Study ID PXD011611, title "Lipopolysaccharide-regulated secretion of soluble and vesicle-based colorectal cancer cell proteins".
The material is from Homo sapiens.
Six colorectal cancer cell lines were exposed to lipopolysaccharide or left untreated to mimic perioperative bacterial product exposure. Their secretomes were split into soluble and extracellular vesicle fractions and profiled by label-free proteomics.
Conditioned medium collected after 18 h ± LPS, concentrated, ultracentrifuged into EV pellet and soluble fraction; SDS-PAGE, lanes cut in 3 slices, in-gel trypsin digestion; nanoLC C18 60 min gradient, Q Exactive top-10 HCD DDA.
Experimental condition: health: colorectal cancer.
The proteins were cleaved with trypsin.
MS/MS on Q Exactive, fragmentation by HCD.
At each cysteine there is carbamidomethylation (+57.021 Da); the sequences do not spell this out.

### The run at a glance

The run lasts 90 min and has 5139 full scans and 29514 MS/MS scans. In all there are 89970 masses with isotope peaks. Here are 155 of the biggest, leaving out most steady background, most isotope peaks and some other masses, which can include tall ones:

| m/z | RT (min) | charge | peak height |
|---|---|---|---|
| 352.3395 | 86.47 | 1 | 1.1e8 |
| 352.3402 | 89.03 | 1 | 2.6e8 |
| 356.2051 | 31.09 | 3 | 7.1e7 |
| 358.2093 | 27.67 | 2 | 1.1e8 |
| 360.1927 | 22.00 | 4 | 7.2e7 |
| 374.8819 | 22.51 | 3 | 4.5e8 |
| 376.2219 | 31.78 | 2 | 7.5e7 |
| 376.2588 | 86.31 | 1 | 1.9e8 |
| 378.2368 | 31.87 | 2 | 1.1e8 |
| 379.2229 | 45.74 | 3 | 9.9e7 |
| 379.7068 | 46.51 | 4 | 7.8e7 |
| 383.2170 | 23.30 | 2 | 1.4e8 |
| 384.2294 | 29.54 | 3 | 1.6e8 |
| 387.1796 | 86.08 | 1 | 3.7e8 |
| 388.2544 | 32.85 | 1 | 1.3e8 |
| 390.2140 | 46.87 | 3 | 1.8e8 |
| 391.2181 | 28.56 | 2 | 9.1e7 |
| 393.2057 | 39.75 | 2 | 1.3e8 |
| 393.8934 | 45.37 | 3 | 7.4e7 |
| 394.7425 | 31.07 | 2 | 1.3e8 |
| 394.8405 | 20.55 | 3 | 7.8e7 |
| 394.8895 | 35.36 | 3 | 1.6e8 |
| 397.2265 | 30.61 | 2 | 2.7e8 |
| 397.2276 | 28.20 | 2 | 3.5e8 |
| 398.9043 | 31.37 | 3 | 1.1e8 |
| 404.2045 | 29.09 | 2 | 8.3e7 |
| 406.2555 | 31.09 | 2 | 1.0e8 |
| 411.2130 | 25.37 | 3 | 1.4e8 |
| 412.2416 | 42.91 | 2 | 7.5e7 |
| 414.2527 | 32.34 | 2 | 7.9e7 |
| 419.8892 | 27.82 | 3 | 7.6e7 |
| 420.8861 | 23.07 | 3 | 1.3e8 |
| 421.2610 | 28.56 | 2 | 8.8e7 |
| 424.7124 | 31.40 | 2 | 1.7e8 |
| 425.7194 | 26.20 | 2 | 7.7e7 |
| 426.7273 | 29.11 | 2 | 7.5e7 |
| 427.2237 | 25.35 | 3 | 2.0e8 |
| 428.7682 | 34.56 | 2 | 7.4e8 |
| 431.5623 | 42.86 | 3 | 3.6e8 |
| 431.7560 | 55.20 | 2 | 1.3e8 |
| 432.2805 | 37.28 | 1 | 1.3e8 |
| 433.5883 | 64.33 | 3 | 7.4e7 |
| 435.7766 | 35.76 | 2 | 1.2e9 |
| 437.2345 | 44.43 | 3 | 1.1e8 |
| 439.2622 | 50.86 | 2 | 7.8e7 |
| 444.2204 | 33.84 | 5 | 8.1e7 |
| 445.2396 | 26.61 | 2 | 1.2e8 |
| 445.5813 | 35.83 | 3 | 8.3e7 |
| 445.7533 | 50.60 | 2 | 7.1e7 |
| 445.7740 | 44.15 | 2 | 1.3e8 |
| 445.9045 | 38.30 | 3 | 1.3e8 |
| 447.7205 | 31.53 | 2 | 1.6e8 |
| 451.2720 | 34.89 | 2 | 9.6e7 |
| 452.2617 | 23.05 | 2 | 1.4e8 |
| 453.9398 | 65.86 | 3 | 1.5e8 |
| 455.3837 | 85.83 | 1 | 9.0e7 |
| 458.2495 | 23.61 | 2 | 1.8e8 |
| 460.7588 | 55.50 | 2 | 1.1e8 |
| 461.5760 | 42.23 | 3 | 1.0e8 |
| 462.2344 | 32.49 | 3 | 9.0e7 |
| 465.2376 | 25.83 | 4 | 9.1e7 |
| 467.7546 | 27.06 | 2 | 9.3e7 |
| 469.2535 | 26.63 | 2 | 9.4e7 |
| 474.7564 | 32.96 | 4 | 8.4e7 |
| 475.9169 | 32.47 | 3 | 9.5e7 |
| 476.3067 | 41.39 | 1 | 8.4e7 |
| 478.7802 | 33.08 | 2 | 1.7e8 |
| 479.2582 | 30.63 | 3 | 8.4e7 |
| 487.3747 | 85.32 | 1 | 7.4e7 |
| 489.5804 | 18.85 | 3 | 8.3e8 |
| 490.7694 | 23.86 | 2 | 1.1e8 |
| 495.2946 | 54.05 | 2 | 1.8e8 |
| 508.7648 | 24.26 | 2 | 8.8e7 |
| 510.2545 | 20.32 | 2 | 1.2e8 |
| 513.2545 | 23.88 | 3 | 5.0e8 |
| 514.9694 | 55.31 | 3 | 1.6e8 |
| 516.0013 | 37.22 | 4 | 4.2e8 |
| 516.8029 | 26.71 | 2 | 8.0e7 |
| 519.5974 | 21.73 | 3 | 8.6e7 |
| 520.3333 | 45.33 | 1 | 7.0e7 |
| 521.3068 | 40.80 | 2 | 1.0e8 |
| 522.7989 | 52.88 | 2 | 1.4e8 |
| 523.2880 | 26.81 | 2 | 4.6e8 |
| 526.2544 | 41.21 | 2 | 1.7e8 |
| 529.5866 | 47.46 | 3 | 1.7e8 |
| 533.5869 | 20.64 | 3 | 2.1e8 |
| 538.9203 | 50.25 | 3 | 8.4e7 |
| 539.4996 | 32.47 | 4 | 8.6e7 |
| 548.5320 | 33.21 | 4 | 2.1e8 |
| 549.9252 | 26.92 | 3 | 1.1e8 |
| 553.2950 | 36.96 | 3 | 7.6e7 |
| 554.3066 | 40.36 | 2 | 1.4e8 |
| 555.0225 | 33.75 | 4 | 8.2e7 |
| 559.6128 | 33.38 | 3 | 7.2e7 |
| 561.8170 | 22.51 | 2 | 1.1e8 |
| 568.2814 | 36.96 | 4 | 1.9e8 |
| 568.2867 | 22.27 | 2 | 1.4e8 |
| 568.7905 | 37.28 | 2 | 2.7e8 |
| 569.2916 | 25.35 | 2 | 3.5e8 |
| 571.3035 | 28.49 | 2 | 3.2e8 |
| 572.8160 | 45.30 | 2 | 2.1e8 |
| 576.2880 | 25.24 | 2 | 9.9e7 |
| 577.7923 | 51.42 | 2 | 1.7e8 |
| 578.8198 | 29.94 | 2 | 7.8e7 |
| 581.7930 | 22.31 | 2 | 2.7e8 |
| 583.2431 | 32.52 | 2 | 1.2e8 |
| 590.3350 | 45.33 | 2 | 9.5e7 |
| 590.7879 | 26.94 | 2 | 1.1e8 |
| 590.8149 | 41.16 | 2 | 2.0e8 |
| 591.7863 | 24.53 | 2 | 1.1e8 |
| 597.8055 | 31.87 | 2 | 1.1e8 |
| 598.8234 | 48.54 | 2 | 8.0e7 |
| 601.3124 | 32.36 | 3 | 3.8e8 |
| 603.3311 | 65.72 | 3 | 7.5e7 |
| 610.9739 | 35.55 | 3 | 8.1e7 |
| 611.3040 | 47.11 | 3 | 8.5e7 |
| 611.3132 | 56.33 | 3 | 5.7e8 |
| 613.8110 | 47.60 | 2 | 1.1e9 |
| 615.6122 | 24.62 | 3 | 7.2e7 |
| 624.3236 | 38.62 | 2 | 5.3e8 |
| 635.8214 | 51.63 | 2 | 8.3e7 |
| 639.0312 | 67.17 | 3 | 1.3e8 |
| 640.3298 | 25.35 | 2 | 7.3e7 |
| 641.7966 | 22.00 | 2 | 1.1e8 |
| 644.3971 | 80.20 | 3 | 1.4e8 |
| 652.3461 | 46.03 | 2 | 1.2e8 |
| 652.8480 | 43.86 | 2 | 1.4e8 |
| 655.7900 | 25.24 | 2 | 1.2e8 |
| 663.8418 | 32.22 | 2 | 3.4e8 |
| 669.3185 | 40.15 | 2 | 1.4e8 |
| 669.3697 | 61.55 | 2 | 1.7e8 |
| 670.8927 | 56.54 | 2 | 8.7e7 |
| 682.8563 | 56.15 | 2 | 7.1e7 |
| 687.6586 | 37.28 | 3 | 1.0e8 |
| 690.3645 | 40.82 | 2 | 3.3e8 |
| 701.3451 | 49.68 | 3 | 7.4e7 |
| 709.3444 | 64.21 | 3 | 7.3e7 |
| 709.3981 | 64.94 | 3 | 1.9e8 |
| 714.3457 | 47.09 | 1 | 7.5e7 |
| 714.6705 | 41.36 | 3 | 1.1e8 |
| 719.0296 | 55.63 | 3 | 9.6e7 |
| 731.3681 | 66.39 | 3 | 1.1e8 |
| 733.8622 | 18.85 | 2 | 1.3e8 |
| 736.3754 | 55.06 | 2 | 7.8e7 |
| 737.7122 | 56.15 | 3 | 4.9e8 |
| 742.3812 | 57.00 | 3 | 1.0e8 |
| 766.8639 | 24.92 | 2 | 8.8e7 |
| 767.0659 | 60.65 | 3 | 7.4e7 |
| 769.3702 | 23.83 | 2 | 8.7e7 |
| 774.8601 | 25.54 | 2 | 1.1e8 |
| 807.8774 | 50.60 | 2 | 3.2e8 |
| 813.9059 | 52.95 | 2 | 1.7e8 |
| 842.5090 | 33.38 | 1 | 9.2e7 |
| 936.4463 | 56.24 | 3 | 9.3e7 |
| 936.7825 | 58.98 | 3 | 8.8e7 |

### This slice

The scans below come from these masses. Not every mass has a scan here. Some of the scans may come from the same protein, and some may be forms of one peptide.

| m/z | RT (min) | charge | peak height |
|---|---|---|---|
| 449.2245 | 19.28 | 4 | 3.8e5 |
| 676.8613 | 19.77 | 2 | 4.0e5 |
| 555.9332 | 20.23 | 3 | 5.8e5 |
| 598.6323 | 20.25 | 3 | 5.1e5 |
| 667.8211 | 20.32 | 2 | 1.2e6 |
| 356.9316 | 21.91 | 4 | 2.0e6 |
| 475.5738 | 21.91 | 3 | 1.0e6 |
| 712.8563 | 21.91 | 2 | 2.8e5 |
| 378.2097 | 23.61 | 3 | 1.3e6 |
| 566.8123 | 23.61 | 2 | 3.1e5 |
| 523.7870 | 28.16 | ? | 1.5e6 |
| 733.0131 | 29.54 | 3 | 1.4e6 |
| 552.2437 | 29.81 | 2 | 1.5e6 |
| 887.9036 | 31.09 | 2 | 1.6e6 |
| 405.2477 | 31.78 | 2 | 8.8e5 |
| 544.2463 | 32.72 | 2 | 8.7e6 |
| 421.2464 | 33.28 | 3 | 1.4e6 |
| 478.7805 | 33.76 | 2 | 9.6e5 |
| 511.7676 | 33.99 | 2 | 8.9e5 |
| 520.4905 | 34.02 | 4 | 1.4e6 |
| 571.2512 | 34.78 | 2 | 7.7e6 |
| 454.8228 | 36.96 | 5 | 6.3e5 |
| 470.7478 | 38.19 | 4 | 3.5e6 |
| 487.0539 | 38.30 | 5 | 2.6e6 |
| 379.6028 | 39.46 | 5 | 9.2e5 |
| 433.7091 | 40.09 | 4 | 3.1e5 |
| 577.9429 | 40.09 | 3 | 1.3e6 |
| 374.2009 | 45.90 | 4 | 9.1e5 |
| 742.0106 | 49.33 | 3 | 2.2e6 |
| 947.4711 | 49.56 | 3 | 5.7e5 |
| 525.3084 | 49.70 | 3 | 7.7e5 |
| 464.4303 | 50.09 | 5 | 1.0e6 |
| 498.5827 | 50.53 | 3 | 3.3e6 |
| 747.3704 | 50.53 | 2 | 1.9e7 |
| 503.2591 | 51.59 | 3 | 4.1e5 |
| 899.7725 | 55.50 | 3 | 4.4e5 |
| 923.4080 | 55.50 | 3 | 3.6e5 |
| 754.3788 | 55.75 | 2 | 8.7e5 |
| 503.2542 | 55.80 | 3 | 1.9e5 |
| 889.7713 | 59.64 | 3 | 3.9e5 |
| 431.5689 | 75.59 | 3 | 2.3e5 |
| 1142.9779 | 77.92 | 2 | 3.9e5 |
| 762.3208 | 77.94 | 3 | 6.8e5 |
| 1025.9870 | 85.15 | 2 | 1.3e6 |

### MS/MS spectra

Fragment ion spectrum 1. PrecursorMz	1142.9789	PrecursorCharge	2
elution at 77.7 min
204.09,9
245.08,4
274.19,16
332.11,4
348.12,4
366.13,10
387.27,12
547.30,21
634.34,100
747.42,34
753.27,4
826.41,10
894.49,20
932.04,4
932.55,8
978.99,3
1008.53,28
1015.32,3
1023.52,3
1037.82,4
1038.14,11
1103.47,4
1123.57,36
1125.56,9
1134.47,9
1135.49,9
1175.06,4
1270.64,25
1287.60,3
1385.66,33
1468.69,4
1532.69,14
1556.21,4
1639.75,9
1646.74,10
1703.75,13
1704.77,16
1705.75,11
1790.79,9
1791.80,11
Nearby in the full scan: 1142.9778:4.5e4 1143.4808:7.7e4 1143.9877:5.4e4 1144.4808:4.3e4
Annotated peaks: 245.08 is int(DE) | 274.19 is y2 | 332.11 is int(SDE) | 348.12 is b3-H2O | 366.13 is b3 | 387.27 is y3 | 547.30 is y4 | 634.34 is y5 | 747.42 is y6 | 753.27 is b7 | 894.49 is y7 | 1008.53 is y8 | 1015.32 is b9 | 1123.57 is y9 | 1134.47 is precursor-NH3²⁺ | 1270.64 is y10 | 1385.66 is y11 | 1468.69 is y12-CH4SO | 1532.69 is y12 | 1639.75 is y14-CH4SO | 1646.74 is y13 | 1703.75 is y14 | 1704.77 is y14+i | 1790.79 is y15 | 1791.80 is y15+i
Best hit: YSDESGNM(+15.99)DFDNFISCLVR
Confidence in the match: 0.99
Not ruled out: none

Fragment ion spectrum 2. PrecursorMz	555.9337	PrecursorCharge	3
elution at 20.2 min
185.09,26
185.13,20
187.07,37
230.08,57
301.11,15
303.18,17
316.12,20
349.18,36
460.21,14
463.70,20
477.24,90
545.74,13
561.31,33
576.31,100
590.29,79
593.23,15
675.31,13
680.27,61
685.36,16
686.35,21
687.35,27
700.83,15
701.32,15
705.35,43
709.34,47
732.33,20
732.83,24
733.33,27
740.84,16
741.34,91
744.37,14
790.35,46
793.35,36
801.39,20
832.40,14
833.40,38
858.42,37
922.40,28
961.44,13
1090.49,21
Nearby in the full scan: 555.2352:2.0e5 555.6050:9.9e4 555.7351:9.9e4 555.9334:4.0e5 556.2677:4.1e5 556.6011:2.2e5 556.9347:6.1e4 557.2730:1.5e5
Annotated peaks: 185.13 is b2 | 349.18 is y3 | 460.21 is y4-NH3 | 477.24 is y4 | 545.74 is b9²⁺ | 576.31 is y5 | 685.36 is b6 | 705.35 is y6 | 709.34 is y12-CH4SO²⁺ | 732.33 is y12-H2O²⁺ | 732.83 is y12-H2O²⁺+i | 741.34 is y12²⁺ | 832.40 is b7 | 833.40 is precursor²⁺ | 961.44 is b8 | 1090.49 is b9
Best hit: ALSRQEM(+15.99)Q(+0.98)EVQSSR
Confidence in the match: 0.80
Not ruled out: ALSRQ(+0.98)EM(+15.99)QEVQSSR (0.20)

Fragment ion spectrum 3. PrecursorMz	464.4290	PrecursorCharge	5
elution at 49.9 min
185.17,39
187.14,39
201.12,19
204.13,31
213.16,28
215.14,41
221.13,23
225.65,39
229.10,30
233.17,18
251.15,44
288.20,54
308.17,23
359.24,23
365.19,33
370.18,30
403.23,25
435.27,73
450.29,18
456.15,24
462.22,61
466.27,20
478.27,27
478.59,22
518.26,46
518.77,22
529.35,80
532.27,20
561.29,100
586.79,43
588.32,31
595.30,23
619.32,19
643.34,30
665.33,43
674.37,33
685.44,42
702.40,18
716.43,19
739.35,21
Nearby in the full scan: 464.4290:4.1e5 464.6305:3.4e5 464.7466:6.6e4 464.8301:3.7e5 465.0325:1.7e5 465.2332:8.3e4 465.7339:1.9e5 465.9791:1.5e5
Annotated peaks: 204.13 is y2 | 308.17 is b3 | 365.19 is b4 | 403.23 is y4 | 450.29 is a5 | 478.27 is b5 | 518.26 is y5 | 586.79 is y11²⁺ | 643.34 is y12²⁺ | 665.33 is y6
Best hit: GLHGICM(+15.99)TFLHNAGKFDAQGK
Confidence in the match: 0.90
Not ruled out: none

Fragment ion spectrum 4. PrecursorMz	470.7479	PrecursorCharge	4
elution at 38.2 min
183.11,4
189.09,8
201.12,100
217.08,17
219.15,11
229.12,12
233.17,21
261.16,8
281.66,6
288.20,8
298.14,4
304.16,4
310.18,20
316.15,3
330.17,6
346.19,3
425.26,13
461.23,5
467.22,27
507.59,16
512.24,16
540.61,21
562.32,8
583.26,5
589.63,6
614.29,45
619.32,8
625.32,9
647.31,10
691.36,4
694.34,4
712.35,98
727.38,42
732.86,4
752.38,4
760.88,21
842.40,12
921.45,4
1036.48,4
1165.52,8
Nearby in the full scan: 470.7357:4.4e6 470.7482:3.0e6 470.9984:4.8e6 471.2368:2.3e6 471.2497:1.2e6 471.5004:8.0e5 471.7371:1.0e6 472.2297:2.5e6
Annotated peaks: 233.17 is a2 | 261.16 is b2 | 281.66 is y4²⁺ | 288.20 is y2 | 346.19 is y5²⁺ | 425.26 is y3 | 461.23 is y7²⁺ | 507.59 is y13³⁺ | 540.61 is y14³⁺ | 562.32 is y4 | 583.26 is y9²⁺ | 589.63 is y15³⁺ | 647.31 is y10²⁺ | 691.36 is y5 | 760.88 is y13²⁺ | 921.45 is y7 | 1036.48 is y8 | 1165.52 is y9
Best hit: IFVGGIKEDTEEHHLR
Confidence in the match: 0.50
Not ruled out: LFVGGIKEDTEEHHLR (0.50)

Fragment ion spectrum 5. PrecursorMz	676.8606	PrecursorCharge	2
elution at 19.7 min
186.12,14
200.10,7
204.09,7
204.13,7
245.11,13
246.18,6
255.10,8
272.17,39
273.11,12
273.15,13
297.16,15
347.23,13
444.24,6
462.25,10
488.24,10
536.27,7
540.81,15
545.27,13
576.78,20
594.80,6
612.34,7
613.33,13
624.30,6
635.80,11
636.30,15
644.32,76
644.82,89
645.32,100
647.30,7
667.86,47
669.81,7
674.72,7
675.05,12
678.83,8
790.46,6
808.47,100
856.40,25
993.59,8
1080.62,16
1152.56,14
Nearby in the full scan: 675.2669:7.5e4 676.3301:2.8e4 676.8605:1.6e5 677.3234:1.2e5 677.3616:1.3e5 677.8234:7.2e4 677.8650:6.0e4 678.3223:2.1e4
Annotated peaks: 245.11 is a2 | 246.18 is y2 | 255.10 is b2-H2O | 273.11 is b2 | 347.23 is y3 | 462.25 is int(PGAHV) | 540.81 is y11²⁺ | 545.27 is b11-H2O²⁺ | 594.80 is b12-H2O²⁺ | 612.34 is y12²⁺ | 624.30 is b6-H2O | 667.86 is precursor-H2O²⁺ | 790.46 is y8-H2O | 808.47 is y8 | 993.59 is y10 | 1080.62 is y11
Best hit: EE(+14.02)SGKPGAHVTVK
Confidence in the match: 0.35
Not ruled out: none

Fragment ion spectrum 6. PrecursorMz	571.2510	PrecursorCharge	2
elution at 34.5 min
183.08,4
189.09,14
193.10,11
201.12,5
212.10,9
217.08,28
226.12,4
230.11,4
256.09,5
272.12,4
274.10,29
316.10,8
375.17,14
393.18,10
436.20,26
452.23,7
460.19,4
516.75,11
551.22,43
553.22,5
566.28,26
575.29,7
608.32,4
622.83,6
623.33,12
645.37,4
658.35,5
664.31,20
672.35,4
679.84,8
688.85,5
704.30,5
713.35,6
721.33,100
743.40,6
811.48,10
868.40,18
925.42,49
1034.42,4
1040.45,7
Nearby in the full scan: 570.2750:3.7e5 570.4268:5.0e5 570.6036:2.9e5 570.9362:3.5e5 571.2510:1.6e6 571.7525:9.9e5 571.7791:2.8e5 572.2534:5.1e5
Annotated peaks: 189.09 is a2 | 217.08 is b2 | 256.09 is b3-H2O | 274.10 is b3 | 436.20 is y3 | 460.19 is b5-H2O | 551.22 is y4 | 664.31 is y5 | 704.30 is y6-NH3 | 721.33 is y6 | 868.40 is y7 | 925.42 is y8 | 1040.45 is y9
Best hit: TDGFGIDTCR
Confidence in the match: 0.99
Not ruled out: none

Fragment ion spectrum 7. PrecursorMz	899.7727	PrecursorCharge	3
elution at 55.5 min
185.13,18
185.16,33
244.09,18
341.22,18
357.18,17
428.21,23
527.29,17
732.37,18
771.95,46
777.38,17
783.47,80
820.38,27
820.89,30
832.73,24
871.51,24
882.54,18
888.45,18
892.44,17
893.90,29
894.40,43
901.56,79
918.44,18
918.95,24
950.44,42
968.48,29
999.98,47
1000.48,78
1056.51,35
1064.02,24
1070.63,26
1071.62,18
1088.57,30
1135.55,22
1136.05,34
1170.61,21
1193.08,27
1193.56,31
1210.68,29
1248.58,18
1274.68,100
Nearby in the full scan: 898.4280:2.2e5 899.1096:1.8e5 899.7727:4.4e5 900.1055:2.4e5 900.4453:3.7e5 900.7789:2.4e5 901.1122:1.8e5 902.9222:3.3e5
Annotated peaks: 185.13 is b2 | 244.09 is int(DGA) | 357.18 is int(IQD) | 428.21 is b4 | 820.38 is y15²⁺ | 820.89 is y15²⁺+i | 893.90 is y16²⁺ | 894.40 is y16²⁺+i | 918.44 is y17-CH4SO²⁺ | 918.95 is y17-CH4SO²⁺+i | 950.44 is y17²⁺ | 999.98 is y18²⁺ | 1000.48 is y18²⁺+i | 1056.51 is y19²⁺ | 1088.57 is y10 | 1135.55 is y21²⁺ | 1136.05 is y21²⁺+i | 1248.58 is y23-NH3²⁺
Best hit: AIQDGTIVLM(+15.99)GTYDDGATKLNDE(+14.02)AR
Confidence in the match: 0.30
Not ruled out: none

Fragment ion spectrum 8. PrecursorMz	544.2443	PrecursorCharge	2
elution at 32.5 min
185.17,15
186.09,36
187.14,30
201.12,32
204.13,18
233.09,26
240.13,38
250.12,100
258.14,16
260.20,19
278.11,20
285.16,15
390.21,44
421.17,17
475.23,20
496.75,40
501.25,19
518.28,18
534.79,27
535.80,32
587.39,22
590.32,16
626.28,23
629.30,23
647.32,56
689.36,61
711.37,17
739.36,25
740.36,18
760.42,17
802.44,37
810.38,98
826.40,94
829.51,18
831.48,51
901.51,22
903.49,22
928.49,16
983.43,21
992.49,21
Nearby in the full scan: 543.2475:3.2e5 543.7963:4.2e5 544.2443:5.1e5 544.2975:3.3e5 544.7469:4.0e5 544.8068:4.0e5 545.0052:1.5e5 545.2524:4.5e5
Annotated peaks: 204.13 is y2 | 250.12 is a2 | 278.11 is b2 | 390.21 is y3 | 421.17 is int(YEQ) | 501.25 is y4-NH3 | 518.28 is y4 | 629.30 is y5-H2O | 647.32 is y5 | 810.38 is y6
Best hit: NYYEQWGK
Confidence in the match: 0.99
Not ruled out: none

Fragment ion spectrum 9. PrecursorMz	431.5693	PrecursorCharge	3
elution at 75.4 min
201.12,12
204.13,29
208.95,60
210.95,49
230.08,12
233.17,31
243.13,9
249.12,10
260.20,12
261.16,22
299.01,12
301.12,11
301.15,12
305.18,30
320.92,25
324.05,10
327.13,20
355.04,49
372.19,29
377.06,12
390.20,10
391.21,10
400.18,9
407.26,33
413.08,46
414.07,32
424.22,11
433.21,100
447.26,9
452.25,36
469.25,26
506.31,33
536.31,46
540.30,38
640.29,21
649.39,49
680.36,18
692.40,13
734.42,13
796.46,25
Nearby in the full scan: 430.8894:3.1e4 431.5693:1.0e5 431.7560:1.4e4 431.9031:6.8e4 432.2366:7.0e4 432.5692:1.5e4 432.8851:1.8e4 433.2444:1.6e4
Annotated peaks: 204.13 is y3²⁺ | 230.08 is b3 | 260.20 is y2 | 372.19 is a5 | 390.20 is int(FIE) | 400.18 is b5 | 407.26 is y3 | 447.26 is y7²⁺ | 536.31 is y4 | 649.39 is y5 | 796.46 is y6
Best hit: GGDVAPFIEFLK
Confidence in the match: 0.99
Not ruled out: none

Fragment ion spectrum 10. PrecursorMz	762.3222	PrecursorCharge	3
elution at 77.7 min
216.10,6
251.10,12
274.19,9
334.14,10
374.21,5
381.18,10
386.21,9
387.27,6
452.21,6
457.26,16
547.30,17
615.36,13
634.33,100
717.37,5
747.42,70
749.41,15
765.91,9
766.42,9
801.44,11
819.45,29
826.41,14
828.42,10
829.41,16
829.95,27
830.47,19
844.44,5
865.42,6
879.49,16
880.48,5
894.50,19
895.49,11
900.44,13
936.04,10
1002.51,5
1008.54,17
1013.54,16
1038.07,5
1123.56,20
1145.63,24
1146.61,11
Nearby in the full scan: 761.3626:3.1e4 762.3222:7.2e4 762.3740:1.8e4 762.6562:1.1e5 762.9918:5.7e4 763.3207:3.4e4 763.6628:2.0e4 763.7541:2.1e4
The same neutral mass as scan 1, in a different charge state and at about the same time. Recurring here: that scan's y2, y3, y4, y5, y6, y7, y8 and y9.
Annotated peaks: 251.10 is b2 | 274.19 is y2 | 374.21 is y6²⁺ | 387.27 is y3 | 547.30 is y4 | 634.33 is y5 | 747.42 is y6 | 894.50 is y7 | 1008.54 is y8 | 1123.56 is y9
Best hit: YSDESGNM(+15.99)DFDNFISCLVR
Confidence in the match: 0.99
Not ruled out: none

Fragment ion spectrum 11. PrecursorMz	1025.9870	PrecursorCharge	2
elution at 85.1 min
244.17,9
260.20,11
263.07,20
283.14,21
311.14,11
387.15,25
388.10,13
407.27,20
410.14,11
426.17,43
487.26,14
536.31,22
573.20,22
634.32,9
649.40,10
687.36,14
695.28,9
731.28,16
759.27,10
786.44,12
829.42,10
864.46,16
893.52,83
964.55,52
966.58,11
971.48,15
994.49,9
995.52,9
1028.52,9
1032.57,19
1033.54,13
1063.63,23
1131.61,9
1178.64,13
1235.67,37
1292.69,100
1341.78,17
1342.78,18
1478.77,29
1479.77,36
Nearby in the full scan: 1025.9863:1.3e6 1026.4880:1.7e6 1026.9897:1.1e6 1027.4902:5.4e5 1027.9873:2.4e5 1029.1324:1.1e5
Against scan 9, the neutral mass is about 758.27 Da heavier. The peaks in common include that scan's y2, y3, y4 and y5.
Annotated peaks: 260.20 is y2 | 263.07 is int(DM(+15.99)) | 283.14 is a2 | 311.14 is b2 | 407.27 is y3 | 410.14 is int(FDM(+15.99)) | 426.17 is b3 | 487.26 is int(PFIE) | 536.31 is y4 | 573.20 is b4 | 634.32 is int(PFIEF) | 649.40 is y5 | 695.28 is b5-CH4SO | 893.52 is y7 | 964.55 is y8 | 1063.63 is y9 | 1178.64 is y10 | 1235.67 is y11 | 1292.69 is y12 | 1478.77 is y13 | 1479.77 is y13+i
Best hit: YFDM(+15.99)WGGDVAPFIEFLK
Confidence in the match: 0.99
Not ruled out: none

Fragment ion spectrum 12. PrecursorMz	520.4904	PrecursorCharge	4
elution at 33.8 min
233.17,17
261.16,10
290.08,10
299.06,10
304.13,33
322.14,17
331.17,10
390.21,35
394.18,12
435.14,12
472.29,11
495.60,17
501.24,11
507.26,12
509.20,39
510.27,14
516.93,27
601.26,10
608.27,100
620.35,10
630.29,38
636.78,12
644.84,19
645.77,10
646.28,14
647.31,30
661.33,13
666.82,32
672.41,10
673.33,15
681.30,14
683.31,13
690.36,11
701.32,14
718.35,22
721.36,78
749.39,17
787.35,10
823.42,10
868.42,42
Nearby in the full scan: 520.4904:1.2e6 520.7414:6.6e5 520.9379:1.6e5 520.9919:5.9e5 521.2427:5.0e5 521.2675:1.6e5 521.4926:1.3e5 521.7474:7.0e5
Annotated peaks: 290.08 is b2 | 390.21 is y3 | 435.14 is b3-H2O | 501.24 is y4-H2O | 601.26 is b9-H2O²⁺ | 630.29 is y5-NH3 | 636.78 is b10-H2O²⁺ | 645.77 is b10²⁺ | 646.28 is b10²⁺+i | 647.31 is y5 | 681.30 is b11²⁺ | 701.32 is y6-NH3 | 718.35 is y6
Best hit: ECYLKHDLCAAAQENTR
Confidence in the match: 0.90
Not ruled out: none

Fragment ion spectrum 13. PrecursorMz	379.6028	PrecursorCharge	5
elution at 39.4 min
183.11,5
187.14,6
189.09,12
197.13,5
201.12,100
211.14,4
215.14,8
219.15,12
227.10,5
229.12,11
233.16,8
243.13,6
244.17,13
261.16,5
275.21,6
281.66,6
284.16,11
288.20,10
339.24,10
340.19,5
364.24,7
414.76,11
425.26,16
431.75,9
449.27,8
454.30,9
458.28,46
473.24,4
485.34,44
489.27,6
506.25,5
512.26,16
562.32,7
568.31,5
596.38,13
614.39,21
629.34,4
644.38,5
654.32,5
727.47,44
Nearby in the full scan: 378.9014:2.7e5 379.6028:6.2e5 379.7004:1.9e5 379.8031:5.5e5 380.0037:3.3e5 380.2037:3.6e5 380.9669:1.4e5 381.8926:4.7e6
Annotated peaks: 233.16 is a2 | 261.16 is b2 | 281.66 is y4²⁺ | 288.20 is y2 | 425.26 is y3 | 512.26 is y13³⁺ | 562.32 is y4 | 654.32 is y10²⁺
Best hit: IFVGGIKEDTE(+14.02)EHHLR
Confidence in the match: 0.10
Not ruled out: LFVGGIKEDTE(+14.02)EHHLR (0.10); IFVGGIKE(+14.02)DTEEHHLR (0.10); IFVGGIKEDTEE(+14.02)HHLR (0.10)

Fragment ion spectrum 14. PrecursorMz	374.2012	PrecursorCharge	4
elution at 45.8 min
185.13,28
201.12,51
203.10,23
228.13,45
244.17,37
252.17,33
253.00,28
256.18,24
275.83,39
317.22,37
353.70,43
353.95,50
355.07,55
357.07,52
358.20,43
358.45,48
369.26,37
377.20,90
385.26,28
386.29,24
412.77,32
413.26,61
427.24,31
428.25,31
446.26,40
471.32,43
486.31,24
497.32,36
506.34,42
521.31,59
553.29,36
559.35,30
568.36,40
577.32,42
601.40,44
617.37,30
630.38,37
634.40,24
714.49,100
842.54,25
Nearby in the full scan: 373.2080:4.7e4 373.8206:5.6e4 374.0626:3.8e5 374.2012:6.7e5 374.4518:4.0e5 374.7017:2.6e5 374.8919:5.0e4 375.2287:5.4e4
Annotated peaks: none
Best hit: none found

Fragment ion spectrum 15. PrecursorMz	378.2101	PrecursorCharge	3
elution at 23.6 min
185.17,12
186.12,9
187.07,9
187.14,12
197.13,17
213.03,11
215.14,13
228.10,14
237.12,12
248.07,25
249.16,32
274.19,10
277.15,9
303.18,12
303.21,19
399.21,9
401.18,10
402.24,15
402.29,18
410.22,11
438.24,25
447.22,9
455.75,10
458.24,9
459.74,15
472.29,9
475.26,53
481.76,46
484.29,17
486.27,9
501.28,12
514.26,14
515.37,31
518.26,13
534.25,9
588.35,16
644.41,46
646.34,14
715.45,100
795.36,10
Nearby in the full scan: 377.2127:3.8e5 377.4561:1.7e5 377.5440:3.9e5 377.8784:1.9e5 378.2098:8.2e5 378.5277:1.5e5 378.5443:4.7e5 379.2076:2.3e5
Annotated peaks: 303.21 is y2 | 438.24 is y7²⁺ | 481.76 is y8²⁺ | 515.37 is y4 | 644.41 is y5 | 715.45 is y6
Best hit: AVSCAEIVKR
Confidence in the match: 0.99
Not ruled out: none

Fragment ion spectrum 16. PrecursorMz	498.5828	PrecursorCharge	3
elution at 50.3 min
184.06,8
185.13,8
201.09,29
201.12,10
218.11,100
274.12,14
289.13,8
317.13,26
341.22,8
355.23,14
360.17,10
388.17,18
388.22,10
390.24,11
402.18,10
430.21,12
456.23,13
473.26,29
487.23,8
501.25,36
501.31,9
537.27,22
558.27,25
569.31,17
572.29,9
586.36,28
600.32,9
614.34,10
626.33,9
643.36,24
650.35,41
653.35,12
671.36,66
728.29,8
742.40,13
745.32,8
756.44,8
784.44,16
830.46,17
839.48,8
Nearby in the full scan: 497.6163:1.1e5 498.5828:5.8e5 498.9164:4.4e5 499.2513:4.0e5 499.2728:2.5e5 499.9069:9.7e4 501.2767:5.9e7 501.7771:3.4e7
Annotated peaks: 274.12 is b2 | 390.24 is y4 | 537.27 is y5 | 586.36 is y6-CH4SO | 650.35 is y6 | 728.29 is b6-NH3 | 745.32 is b6
Best hit: ICLEDNVLM(+15.99)SGVK
Confidence in the match: 0.90
Not ruled out: none

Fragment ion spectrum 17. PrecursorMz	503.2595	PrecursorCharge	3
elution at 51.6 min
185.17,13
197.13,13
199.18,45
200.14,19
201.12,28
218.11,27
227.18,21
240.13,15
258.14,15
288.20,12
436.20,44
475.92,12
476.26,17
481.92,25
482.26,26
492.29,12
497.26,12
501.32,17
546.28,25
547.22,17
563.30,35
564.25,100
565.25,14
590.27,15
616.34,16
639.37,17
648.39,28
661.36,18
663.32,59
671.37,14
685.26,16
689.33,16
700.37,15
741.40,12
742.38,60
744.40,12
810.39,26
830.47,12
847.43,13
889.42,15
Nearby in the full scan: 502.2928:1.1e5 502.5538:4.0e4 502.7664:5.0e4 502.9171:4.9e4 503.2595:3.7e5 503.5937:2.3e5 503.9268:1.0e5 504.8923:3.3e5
Annotated peaks: 197.13 is b2-CH4SO | 258.14 is y2-H2O | 481.92 is precursor-CH4SO³⁺ | 482.26 is precursor-CH4SO³⁺+i | 497.26 is precursor-H2O³⁺ | 546.28 is y9²⁺ | 563.30 is y5 | 700.37 is y6 | 847.43 is y7
Best hit: M(+15.99)IK(+27.99)PFFHSLSEK
Confidence in the match: 0.20
Not ruled out: (+27.99)-M(+15.99)IKPFFHSLSEK (0.15)

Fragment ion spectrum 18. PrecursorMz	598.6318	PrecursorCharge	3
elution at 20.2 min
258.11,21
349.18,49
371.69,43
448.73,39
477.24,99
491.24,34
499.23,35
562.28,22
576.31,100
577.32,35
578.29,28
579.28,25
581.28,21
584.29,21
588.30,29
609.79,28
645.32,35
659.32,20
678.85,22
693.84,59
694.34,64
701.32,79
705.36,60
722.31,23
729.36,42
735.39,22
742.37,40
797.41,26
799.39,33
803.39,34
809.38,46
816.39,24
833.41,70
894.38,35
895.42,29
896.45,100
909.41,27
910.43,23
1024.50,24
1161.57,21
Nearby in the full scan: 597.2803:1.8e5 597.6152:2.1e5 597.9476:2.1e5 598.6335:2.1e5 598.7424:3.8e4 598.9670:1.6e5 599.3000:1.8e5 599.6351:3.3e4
Annotated peaks: 349.18 is y3 | 477.24 is y4 | 576.31 is y5 | 609.79 is b10²⁺ | 659.32 is b11²⁺ | 705.36 is y6 | 797.41 is b7-NH3 | 816.39 is y7-NH3 | 833.41 is y7
Best hit: KALSR(+0.98)QEM(+15.99)QEVQSSR
Confidence in the match: 0.55
Not ruled out: KALSRQ(+0.98)EM(+15.99)QEVQSSR (0.25)

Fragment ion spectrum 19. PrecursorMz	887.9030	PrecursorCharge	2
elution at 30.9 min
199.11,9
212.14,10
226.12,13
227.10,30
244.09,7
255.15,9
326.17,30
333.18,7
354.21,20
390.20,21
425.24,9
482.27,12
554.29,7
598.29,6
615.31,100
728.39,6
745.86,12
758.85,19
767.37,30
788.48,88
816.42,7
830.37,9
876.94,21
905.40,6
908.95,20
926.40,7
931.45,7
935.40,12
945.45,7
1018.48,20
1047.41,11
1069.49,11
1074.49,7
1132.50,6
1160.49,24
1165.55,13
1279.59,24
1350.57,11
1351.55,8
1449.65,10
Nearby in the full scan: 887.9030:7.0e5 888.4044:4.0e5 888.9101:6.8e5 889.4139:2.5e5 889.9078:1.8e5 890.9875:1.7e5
Annotated peaks: 199.11 is a2 | 226.12 is int(PQ) | 227.10 is b2 | 244.09 is y2-H2O | 326.17 is b3 | 354.21 is int(PQK) | 390.20 is y3 | 425.24 is b4 | 482.27 is int(PQKQ) | 554.29 is b5 | 598.29 is y5-NH3 | 615.31 is y5 | 728.39 is y6 | 830.37 is b7 | 945.45 is y8 | 1047.41 is b9 | 1074.49 is y9 | 1132.50 is a10 | 1160.49 is b10 | 1350.57 is y11
Best hit: PEVVEM(+15.99)EGCIPQKQD
Confidence in the match: 0.99
Not ruled out: none

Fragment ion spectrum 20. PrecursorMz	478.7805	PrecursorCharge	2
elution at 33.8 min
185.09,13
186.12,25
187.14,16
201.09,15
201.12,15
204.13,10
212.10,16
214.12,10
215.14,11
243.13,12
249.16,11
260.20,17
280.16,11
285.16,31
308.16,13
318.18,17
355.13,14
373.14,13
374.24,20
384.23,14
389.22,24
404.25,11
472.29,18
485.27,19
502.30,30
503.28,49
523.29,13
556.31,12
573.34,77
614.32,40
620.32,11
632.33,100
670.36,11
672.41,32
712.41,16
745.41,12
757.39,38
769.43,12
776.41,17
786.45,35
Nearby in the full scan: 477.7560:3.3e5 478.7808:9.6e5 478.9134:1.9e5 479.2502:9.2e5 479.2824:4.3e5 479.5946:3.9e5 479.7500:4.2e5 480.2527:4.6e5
Annotated peaks: 186.12 is y2-H2O | 204.13 is y2 | 285.16 is b3 | 318.18 is y3 | 389.22 is y4 | 485.27 is y5-NH3 | 502.30 is y5 | 556.31 is y6-NH3 | 573.34 is y6 | 672.41 is y7 | 769.43 is y8-NH3 | 786.45 is y8
Best hit: GINVALANGK
Confidence in the match: 0.99
Not ruled out: none

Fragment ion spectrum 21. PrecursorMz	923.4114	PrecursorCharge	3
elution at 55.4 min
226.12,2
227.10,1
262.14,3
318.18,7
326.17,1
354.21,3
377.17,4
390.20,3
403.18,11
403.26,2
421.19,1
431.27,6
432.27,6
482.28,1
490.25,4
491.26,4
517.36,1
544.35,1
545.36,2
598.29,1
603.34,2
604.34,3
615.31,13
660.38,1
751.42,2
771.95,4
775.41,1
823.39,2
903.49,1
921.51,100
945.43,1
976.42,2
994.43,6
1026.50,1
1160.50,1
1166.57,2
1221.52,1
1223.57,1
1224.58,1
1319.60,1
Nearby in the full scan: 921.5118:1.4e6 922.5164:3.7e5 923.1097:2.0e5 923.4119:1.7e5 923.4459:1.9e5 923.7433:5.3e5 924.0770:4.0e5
Relative to scan 19, the neutral mass is about 993.42 Da heavier. The peaks in common include that scan's y3 and y5. Moved by the same mass: that scan's b3 to 1319.60 (b11 here).
Annotated peaks: 390.20 is y3 | 598.29 is y5-NH3 | 615.31 is y5 | 976.42 is b8-H2O | 994.43 is b8 | 1221.52 is y10 | 1319.60 is b11
Best hit: DTNKYEGWPEVVEM(+15.99)EGCIPQKQD
Confidence in the match: 0.90
Not ruled out: none

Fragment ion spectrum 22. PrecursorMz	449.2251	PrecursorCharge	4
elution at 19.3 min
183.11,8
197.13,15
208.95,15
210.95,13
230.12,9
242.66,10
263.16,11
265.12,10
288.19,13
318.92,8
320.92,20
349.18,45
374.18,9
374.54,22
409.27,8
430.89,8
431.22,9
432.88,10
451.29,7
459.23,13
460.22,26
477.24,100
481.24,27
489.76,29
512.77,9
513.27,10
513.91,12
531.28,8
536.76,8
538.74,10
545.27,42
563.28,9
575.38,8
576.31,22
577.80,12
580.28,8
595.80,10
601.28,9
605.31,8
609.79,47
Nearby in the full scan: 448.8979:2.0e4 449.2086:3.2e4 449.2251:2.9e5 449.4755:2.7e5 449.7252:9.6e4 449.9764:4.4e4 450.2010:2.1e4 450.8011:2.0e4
Annotated peaks: 183.11 is b2-NH3 | 230.12 is y4-H2O²⁺ | 349.18 is y3 | 459.23 is y4-H2O | 460.22 is y4-NH3 | 477.24 is y4 | 481.24 is b8²⁺ | 536.76 is b9-NH3²⁺ | 545.27 is b9²⁺ | 576.31 is y5 | 601.28 is b10-NH3²⁺ | 609.79 is b10²⁺
Best hit: KALSRQ(+0.98)EM(+15.99)QEVQSSR
Confidence in the match: 0.75
Not ruled out: KALSRQEM(+15.99)Q(+0.98)EVQSSR (0.05)

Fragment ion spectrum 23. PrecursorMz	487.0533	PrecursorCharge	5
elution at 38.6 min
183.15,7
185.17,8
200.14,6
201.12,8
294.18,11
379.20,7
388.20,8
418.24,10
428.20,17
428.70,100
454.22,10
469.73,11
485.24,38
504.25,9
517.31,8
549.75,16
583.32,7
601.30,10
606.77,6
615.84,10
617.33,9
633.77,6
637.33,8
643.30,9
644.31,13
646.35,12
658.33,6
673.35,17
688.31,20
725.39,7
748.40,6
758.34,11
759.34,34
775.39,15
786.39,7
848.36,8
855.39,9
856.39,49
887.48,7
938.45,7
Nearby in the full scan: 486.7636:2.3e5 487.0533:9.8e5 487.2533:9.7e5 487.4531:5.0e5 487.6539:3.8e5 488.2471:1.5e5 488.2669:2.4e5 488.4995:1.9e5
Annotated peaks: none
Best hit: unassigned

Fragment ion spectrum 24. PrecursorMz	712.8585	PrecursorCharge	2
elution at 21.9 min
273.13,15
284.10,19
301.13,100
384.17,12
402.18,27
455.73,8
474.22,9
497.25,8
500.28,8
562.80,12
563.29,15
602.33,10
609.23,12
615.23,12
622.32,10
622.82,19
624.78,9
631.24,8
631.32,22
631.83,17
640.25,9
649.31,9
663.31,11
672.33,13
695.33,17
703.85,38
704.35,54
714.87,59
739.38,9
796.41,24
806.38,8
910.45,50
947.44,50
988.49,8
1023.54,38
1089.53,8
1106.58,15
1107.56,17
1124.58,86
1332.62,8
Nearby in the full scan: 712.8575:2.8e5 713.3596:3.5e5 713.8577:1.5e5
Annotated peaks: 273.13 is a2 | 301.13 is b2 | 384.17 is b3-H2O | 402.18 is b3 | 455.73 is y8²⁺ | 497.25 is b4-H2O | 562.80 is y10²⁺ | 602.33 is y5 | 622.32 is y11-H2O²⁺ | 631.32 is y11²⁺ | 703.85 is precursor-H2O²⁺ | 704.35 is precursor-NH3²⁺ | 739.38 is y6 | 796.41 is y7 | 910.45 is y8 | 1023.54 is y9 | 1106.58 is y10-H2O | 1107.56 is y10-NH3 | 1124.58 is y10
Best hit: YHTINGHNAE(+14.02)VR
Confidence in the match: 0.85
Not ruled out: none

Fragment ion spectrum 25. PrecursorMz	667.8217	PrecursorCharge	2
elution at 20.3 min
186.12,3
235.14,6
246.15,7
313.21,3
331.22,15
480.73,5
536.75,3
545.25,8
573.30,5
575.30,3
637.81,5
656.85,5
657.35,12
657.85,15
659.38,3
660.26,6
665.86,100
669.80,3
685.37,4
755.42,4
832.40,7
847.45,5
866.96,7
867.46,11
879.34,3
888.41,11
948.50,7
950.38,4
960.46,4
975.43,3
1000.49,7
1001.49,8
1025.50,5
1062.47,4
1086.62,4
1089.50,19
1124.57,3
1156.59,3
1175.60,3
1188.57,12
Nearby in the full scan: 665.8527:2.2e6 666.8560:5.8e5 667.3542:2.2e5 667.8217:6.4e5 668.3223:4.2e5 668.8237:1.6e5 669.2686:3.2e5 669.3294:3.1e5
Annotated peaks: 246.15 is y2 | 480.73 is b8²⁺ | 536.75 is b9-NH3²⁺ | 545.25 is b9²⁺ | 685.37 is b6 | 832.40 is b7 | 960.46 is b8 | 1025.50 is b9-CH4SO | 1089.50 is b9 | 1124.57 is b10-CH4SO | 1188.57 is b10
Best hit: ALSRQEM(+15.99)QEVQ
Confidence in the match: 0.99
Not ruled out: none

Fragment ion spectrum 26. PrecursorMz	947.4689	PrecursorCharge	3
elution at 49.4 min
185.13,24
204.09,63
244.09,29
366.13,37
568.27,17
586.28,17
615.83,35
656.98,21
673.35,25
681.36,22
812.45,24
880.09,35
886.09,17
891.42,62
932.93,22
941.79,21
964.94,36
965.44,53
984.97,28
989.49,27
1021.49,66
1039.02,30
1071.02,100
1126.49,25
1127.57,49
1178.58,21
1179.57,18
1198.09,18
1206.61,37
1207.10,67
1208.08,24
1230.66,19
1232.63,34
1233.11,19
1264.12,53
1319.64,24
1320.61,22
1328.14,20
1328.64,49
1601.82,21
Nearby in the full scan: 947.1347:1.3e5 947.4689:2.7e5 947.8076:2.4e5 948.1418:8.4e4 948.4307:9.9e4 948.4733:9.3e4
Annotated peaks: 185.13 is b2 | 244.09 is int(QD) | 568.27 is b6-H2O | 586.28 is b6 | 615.83 is y11²⁺ | 673.35 is y12²⁺ | 681.36 is b7-H2O | 891.42 is y16²⁺ | 964.94 is y17²⁺ | 965.44 is y17²⁺+i | 989.49 is y18-CH4SO²⁺ | 1021.49 is y18²⁺ | 1039.02 is y19-CH4SO²⁺ | 1071.02 is y19²⁺ | 1127.57 is y20²⁺ | 1198.09 is y22-NH3²⁺ | 1206.61 is y22²⁺ | 1207.10 is y22²⁺+i | 1230.66 is y11 | 1264.12 is y23²⁺ | 1319.64 is y24-NH3²⁺ | 1328.14 is y24²⁺ | 1328.64 is y24²⁺+i
Best hit: AIQDGTIVLM(+15.99)GTYDDGATKLNDEARR isolated at M+1
Confidence in the match: 0.90
Not ruled out: none

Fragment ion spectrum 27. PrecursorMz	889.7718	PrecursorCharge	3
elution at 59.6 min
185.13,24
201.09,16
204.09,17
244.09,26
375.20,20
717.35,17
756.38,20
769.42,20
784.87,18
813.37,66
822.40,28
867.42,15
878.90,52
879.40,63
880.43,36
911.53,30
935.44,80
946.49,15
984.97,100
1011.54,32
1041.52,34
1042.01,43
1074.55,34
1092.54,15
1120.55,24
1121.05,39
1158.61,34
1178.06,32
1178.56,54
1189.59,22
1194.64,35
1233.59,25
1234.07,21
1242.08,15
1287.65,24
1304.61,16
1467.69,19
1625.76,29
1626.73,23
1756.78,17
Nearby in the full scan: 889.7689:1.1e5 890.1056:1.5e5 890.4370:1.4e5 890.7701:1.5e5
Annotated peaks: 185.13 is b2 | 201.09 is int(EA) | 244.09 is int(QD) | 375.20 is y3 | 717.35 is y6 | 784.87 is y14²⁺ | 813.37 is y15²⁺ | 878.90 is y16²⁺ | 879.40 is y16²⁺+i | 911.53 is b9 | 935.44 is y17²⁺ | 946.49 is y8 | 984.97 is y18²⁺ | 1041.52 is y19²⁺ | 1074.55 is y10 | 1120.55 is y21²⁺ | 1121.05 is y21²⁺+i | 1178.06 is y22²⁺ | 1178.56 is y22²⁺+i | 1189.59 is y11 | 1233.59 is y23-NH3²⁺ | 1242.08 is y23²⁺ | 1304.61 is y12 | 1467.69 is y13 | 1625.76 is y15 | 1756.78 is y16
Best hit: AIQDGTIVLMGTYDDGATKLNDEAR
Confidence in the match: 0.99
Not ruled out: none

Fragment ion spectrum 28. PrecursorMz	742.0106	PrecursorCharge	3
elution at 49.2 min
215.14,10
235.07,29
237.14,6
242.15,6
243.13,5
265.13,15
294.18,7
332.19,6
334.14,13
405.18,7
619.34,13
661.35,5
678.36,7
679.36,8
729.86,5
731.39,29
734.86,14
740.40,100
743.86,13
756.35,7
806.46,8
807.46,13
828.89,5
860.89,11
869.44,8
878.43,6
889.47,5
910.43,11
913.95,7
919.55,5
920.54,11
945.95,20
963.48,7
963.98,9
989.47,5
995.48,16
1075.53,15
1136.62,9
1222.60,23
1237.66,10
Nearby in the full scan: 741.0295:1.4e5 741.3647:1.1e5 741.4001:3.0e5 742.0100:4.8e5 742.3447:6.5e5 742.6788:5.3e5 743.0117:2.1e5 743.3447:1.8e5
Annotated peaks: 235.07 is b2 | 294.18 is y2 | 334.14 is b3 | 405.18 is b4 | 729.86 is y13²⁺ | 756.35 is y6 | 828.89 is y15-CH4SO²⁺ | 860.89 is y15²⁺ | 869.44 is y7 | 878.43 is y16-CH4SO²⁺ | 910.43 is y16²⁺ | 913.95 is y17-CH4SO²⁺ | 945.95 is y17²⁺ | 963.48 is y18-CH4SO²⁺ | 963.98 is y18-CH4SO²⁺+i | 995.48 is y18²⁺
Best hit: SM(+15.99)VAVM(+15.99)DSDTTGKLGFEEFK
Confidence in the match: 0.90
Not ruled out: none

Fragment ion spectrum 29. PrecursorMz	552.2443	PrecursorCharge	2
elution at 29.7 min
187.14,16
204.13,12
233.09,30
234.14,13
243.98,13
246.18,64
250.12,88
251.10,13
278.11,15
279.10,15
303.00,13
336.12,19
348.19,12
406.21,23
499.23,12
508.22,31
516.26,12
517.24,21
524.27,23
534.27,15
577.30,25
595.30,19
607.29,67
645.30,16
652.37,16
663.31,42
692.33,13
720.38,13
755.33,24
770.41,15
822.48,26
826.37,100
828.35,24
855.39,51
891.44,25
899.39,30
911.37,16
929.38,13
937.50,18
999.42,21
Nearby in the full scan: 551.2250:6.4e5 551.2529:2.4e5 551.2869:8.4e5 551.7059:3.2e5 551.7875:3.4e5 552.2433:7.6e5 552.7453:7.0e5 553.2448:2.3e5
Compared with scan 8, this peptide measures about 16.00 Da heavier. Recurring here: that scan's b2 and y2. Moved by the same mass: scan 8's y3 to 406.21, y4 to 534.27, y5 to 663.31, y6 to 826.37.
Annotated peaks: 204.13 is y2 | 250.12 is a2 | 278.11 is b2 | 406.21 is y3 | 516.26 is y4-H2O | 517.24 is y4-NH3 | 534.27 is y4 | 645.30 is y5-H2O | 663.31 is y5 | 826.37 is y6
Best hit: NYYEQW(+15.99)GK
Confidence in the match: 0.90
Not ruled out: none

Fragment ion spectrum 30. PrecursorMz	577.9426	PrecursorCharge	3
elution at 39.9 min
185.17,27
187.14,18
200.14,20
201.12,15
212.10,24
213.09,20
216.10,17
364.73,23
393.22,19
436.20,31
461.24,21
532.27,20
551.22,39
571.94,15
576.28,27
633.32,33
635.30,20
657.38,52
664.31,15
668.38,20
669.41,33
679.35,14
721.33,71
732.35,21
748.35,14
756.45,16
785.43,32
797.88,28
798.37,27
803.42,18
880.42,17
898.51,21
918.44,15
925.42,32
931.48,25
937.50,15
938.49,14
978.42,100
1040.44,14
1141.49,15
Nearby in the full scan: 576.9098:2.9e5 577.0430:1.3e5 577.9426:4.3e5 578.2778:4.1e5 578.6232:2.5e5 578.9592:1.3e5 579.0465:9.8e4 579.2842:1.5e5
Relative to scan 6, this peptide measures about 590.32 Da heavier. Shared peaks include scan 6's y3, y4, y5, y6, y8 and y9.
Annotated peaks: 436.20 is y3 | 551.22 is y4 | 571.94 is precursor-H2O³⁺ | 635.30 is y11²⁺ | 664.31 is y5 | 721.33 is y6 | 797.88 is y14²⁺ | 925.42 is y8 | 1040.44 is y9 | 1141.49 is y10
Best hit: HPDLKTDGFGIDTCR
Confidence in the match: 0.99
Not ruled out: none

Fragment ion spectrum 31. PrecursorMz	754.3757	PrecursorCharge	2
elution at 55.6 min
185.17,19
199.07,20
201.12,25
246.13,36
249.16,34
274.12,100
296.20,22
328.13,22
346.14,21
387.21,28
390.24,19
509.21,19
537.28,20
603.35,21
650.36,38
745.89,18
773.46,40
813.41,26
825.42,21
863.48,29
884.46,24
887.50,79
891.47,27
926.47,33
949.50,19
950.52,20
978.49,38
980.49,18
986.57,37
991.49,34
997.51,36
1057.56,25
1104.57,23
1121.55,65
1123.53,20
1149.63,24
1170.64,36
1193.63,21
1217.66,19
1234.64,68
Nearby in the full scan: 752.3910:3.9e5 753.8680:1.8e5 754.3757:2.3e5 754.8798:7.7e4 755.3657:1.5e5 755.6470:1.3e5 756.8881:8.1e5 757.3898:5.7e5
Against scan 16, this peptide measures about 14.01 Da heavier. Shared peaks include scan 16's b2, y4, y5 and y6.
Annotated peaks: 246.13 is a2 | 274.12 is b2 | 387.21 is b3 | 390.24 is y4 | 537.28 is y5 | 650.36 is y6 | 978.49 is y9 | 1057.56 is y10-CH4SO | 1121.55 is y10 | 1170.64 is y11-CH4SO | 1234.64 is y11
Best hit: ICLE(+14.02)DNVLM(+15.99)SGVK
Confidence in the match: 0.90
Not ruled out: none

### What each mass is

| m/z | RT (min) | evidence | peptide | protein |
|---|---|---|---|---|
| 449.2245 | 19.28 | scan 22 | KALSRQ(+0.98)EM(+15.99)QEVQSSR (uncertain) | HNRNPA2B1, if the peptide is right |
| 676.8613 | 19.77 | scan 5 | EE(+14.02)SGKPGAHVTVK (only a guess) | HNRNPA2B1, if the peptide is right |
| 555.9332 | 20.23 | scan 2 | ALSRQEM(+15.99)Q(+0.98)EVQSSR (site uncertain) | HNRNPA2B1 |
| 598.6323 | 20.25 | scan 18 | KALSR(+0.98)QEM(+15.99)QEVQSSR (uncertain) | HNRNPA2B1, if the peptide is right |
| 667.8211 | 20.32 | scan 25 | ALSRQEM(+15.99)QEVQ | HNRNPA2B1 |
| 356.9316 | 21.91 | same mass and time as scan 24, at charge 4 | YHTINGHNAE(+14.02)VR | HNRNPA2B1 |
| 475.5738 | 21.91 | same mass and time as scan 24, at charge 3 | YHTINGHNAE(+14.02)VR | HNRNPA2B1 |
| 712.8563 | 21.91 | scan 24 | YHTINGHNAE(+14.02)VR | HNRNPA2B1 |
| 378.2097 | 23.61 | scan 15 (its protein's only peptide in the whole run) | AVSCAEIVKR | RPP25L (rests on one peptide) |
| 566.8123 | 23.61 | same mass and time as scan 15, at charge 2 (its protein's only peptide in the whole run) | AVSCAEIVKR | RPP25L (rests on one peptide) |
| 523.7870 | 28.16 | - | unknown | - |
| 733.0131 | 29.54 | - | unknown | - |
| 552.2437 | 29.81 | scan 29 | NYYEQW(+15.99)GK | HNRNPA2B1 |
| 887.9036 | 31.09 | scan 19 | PEVVEM(+15.99)EGCIPQKQD | FAM3C |
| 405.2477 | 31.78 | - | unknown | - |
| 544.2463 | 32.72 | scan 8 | NYYEQWGK | HNRNPA2B1 |
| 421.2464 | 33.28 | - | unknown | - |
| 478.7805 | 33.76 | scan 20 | GINVALANGK | FAM3C |
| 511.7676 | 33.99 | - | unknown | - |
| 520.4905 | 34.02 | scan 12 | ECYLKHDLCAAAQENTR | STC2 |
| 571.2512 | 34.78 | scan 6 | TDGFGIDTCR | CAPNS1 |
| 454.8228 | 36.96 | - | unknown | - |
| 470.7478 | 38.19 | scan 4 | IFVGGIKEDTEEHHLR (I or L uncertain) | HNRNPA2B1 (or a close relative) |
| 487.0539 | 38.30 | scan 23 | unknown | - |
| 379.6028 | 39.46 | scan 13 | IFVGGIKEDTE(+14.02)EHHLR (only a guess) | HNRNPA2B1 (or a close relative), if the peptide is right |
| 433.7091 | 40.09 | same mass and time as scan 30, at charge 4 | HPDLKTDGFGIDTCR | CAPNS1 |
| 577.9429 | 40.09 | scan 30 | HPDLKTDGFGIDTCR | CAPNS1 |
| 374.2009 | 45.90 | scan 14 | unknown | - |
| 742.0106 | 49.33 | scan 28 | SM(+15.99)VAVM(+15.99)DSDTTGKLGFEEFK | CAPNS1 |
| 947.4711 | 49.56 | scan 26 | AIQDGTIVLM(+15.99)GTYDDGATKLNDEARR isolated at M+1 | FAM3C |
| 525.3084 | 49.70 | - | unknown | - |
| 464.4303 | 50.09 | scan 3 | GLHGICM(+15.99)TFLHNAGKFDAQGK | STC2 |
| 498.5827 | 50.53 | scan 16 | ICLEDNVLM(+15.99)SGVK | FAM3C |
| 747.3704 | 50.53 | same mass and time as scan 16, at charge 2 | ICLEDNVLM(+15.99)SGVK | FAM3C |
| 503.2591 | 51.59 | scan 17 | M(+15.99)IK(+27.99)PFFHSLSEK (only a guess) | TXN, if the peptide is right |
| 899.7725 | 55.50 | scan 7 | AIQDGTIVLM(+15.99)GTYDDGATKLNDE(+14.02)AR (only a guess) | FAM3C, if the peptide is right |
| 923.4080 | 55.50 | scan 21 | DTNKYEGWPEVVEM(+15.99)EGCIPQKQD | FAM3C |
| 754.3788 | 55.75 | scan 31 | ICLE(+14.02)DNVLM(+15.99)SGVK | FAM3C |
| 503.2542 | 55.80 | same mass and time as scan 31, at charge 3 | ICLE(+14.02)DNVLM(+15.99)SGVK | FAM3C |
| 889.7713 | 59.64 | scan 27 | AIQDGTIVLMGTYDDGATKLNDEAR | FAM3C |
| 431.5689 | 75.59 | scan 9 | GGDVAPFIEFLK | FAM3C |
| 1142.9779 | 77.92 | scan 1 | YSDESGNM(+15.99)DFDNFISCLVR | CAPNS1 |
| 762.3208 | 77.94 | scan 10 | YSDESGNM(+15.99)DFDNFISCLVR | CAPNS1 |
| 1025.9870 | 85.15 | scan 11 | YFDM(+15.99)WGGDVAPFIEFLK | FAM3C |

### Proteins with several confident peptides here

- Scans 1, 6, 10, 28 and 30: 4 peptides of Calpain small subunit 1 (CAPNS1, P04632). These scans cover residues 131-165 and 217-235 of its 268 residues.
- Scans 2, 4, 8, 24, 25 and 29: 5 peptides of Heterogeneous nuclear ribonucleoproteins A2/B1 (HNRNPA2B1, P22626). These scans cover residues 39-46, 114-129, 174-185 and 187-200 of its 353 residues. 1 of the peptides could also come from a close relative. Scans 5, 13, 18 and 22 may belong here too.
- Scans 3 and 12: 2 peptides of Stanniocalcin-2 (STC2, O76061). These scans cover residues 80-100 and 138-154 of its 302 residues.
- Scans 9, 11, 16, 19, 20, 21, 26, 27 and 31: 8 peptides of Protein FAM3C (FAM3C, Q92520). These scans cover residues 85-97, 103-112, 121-163 and 205-227 of its 227 residues. Scan 7 may belong here too.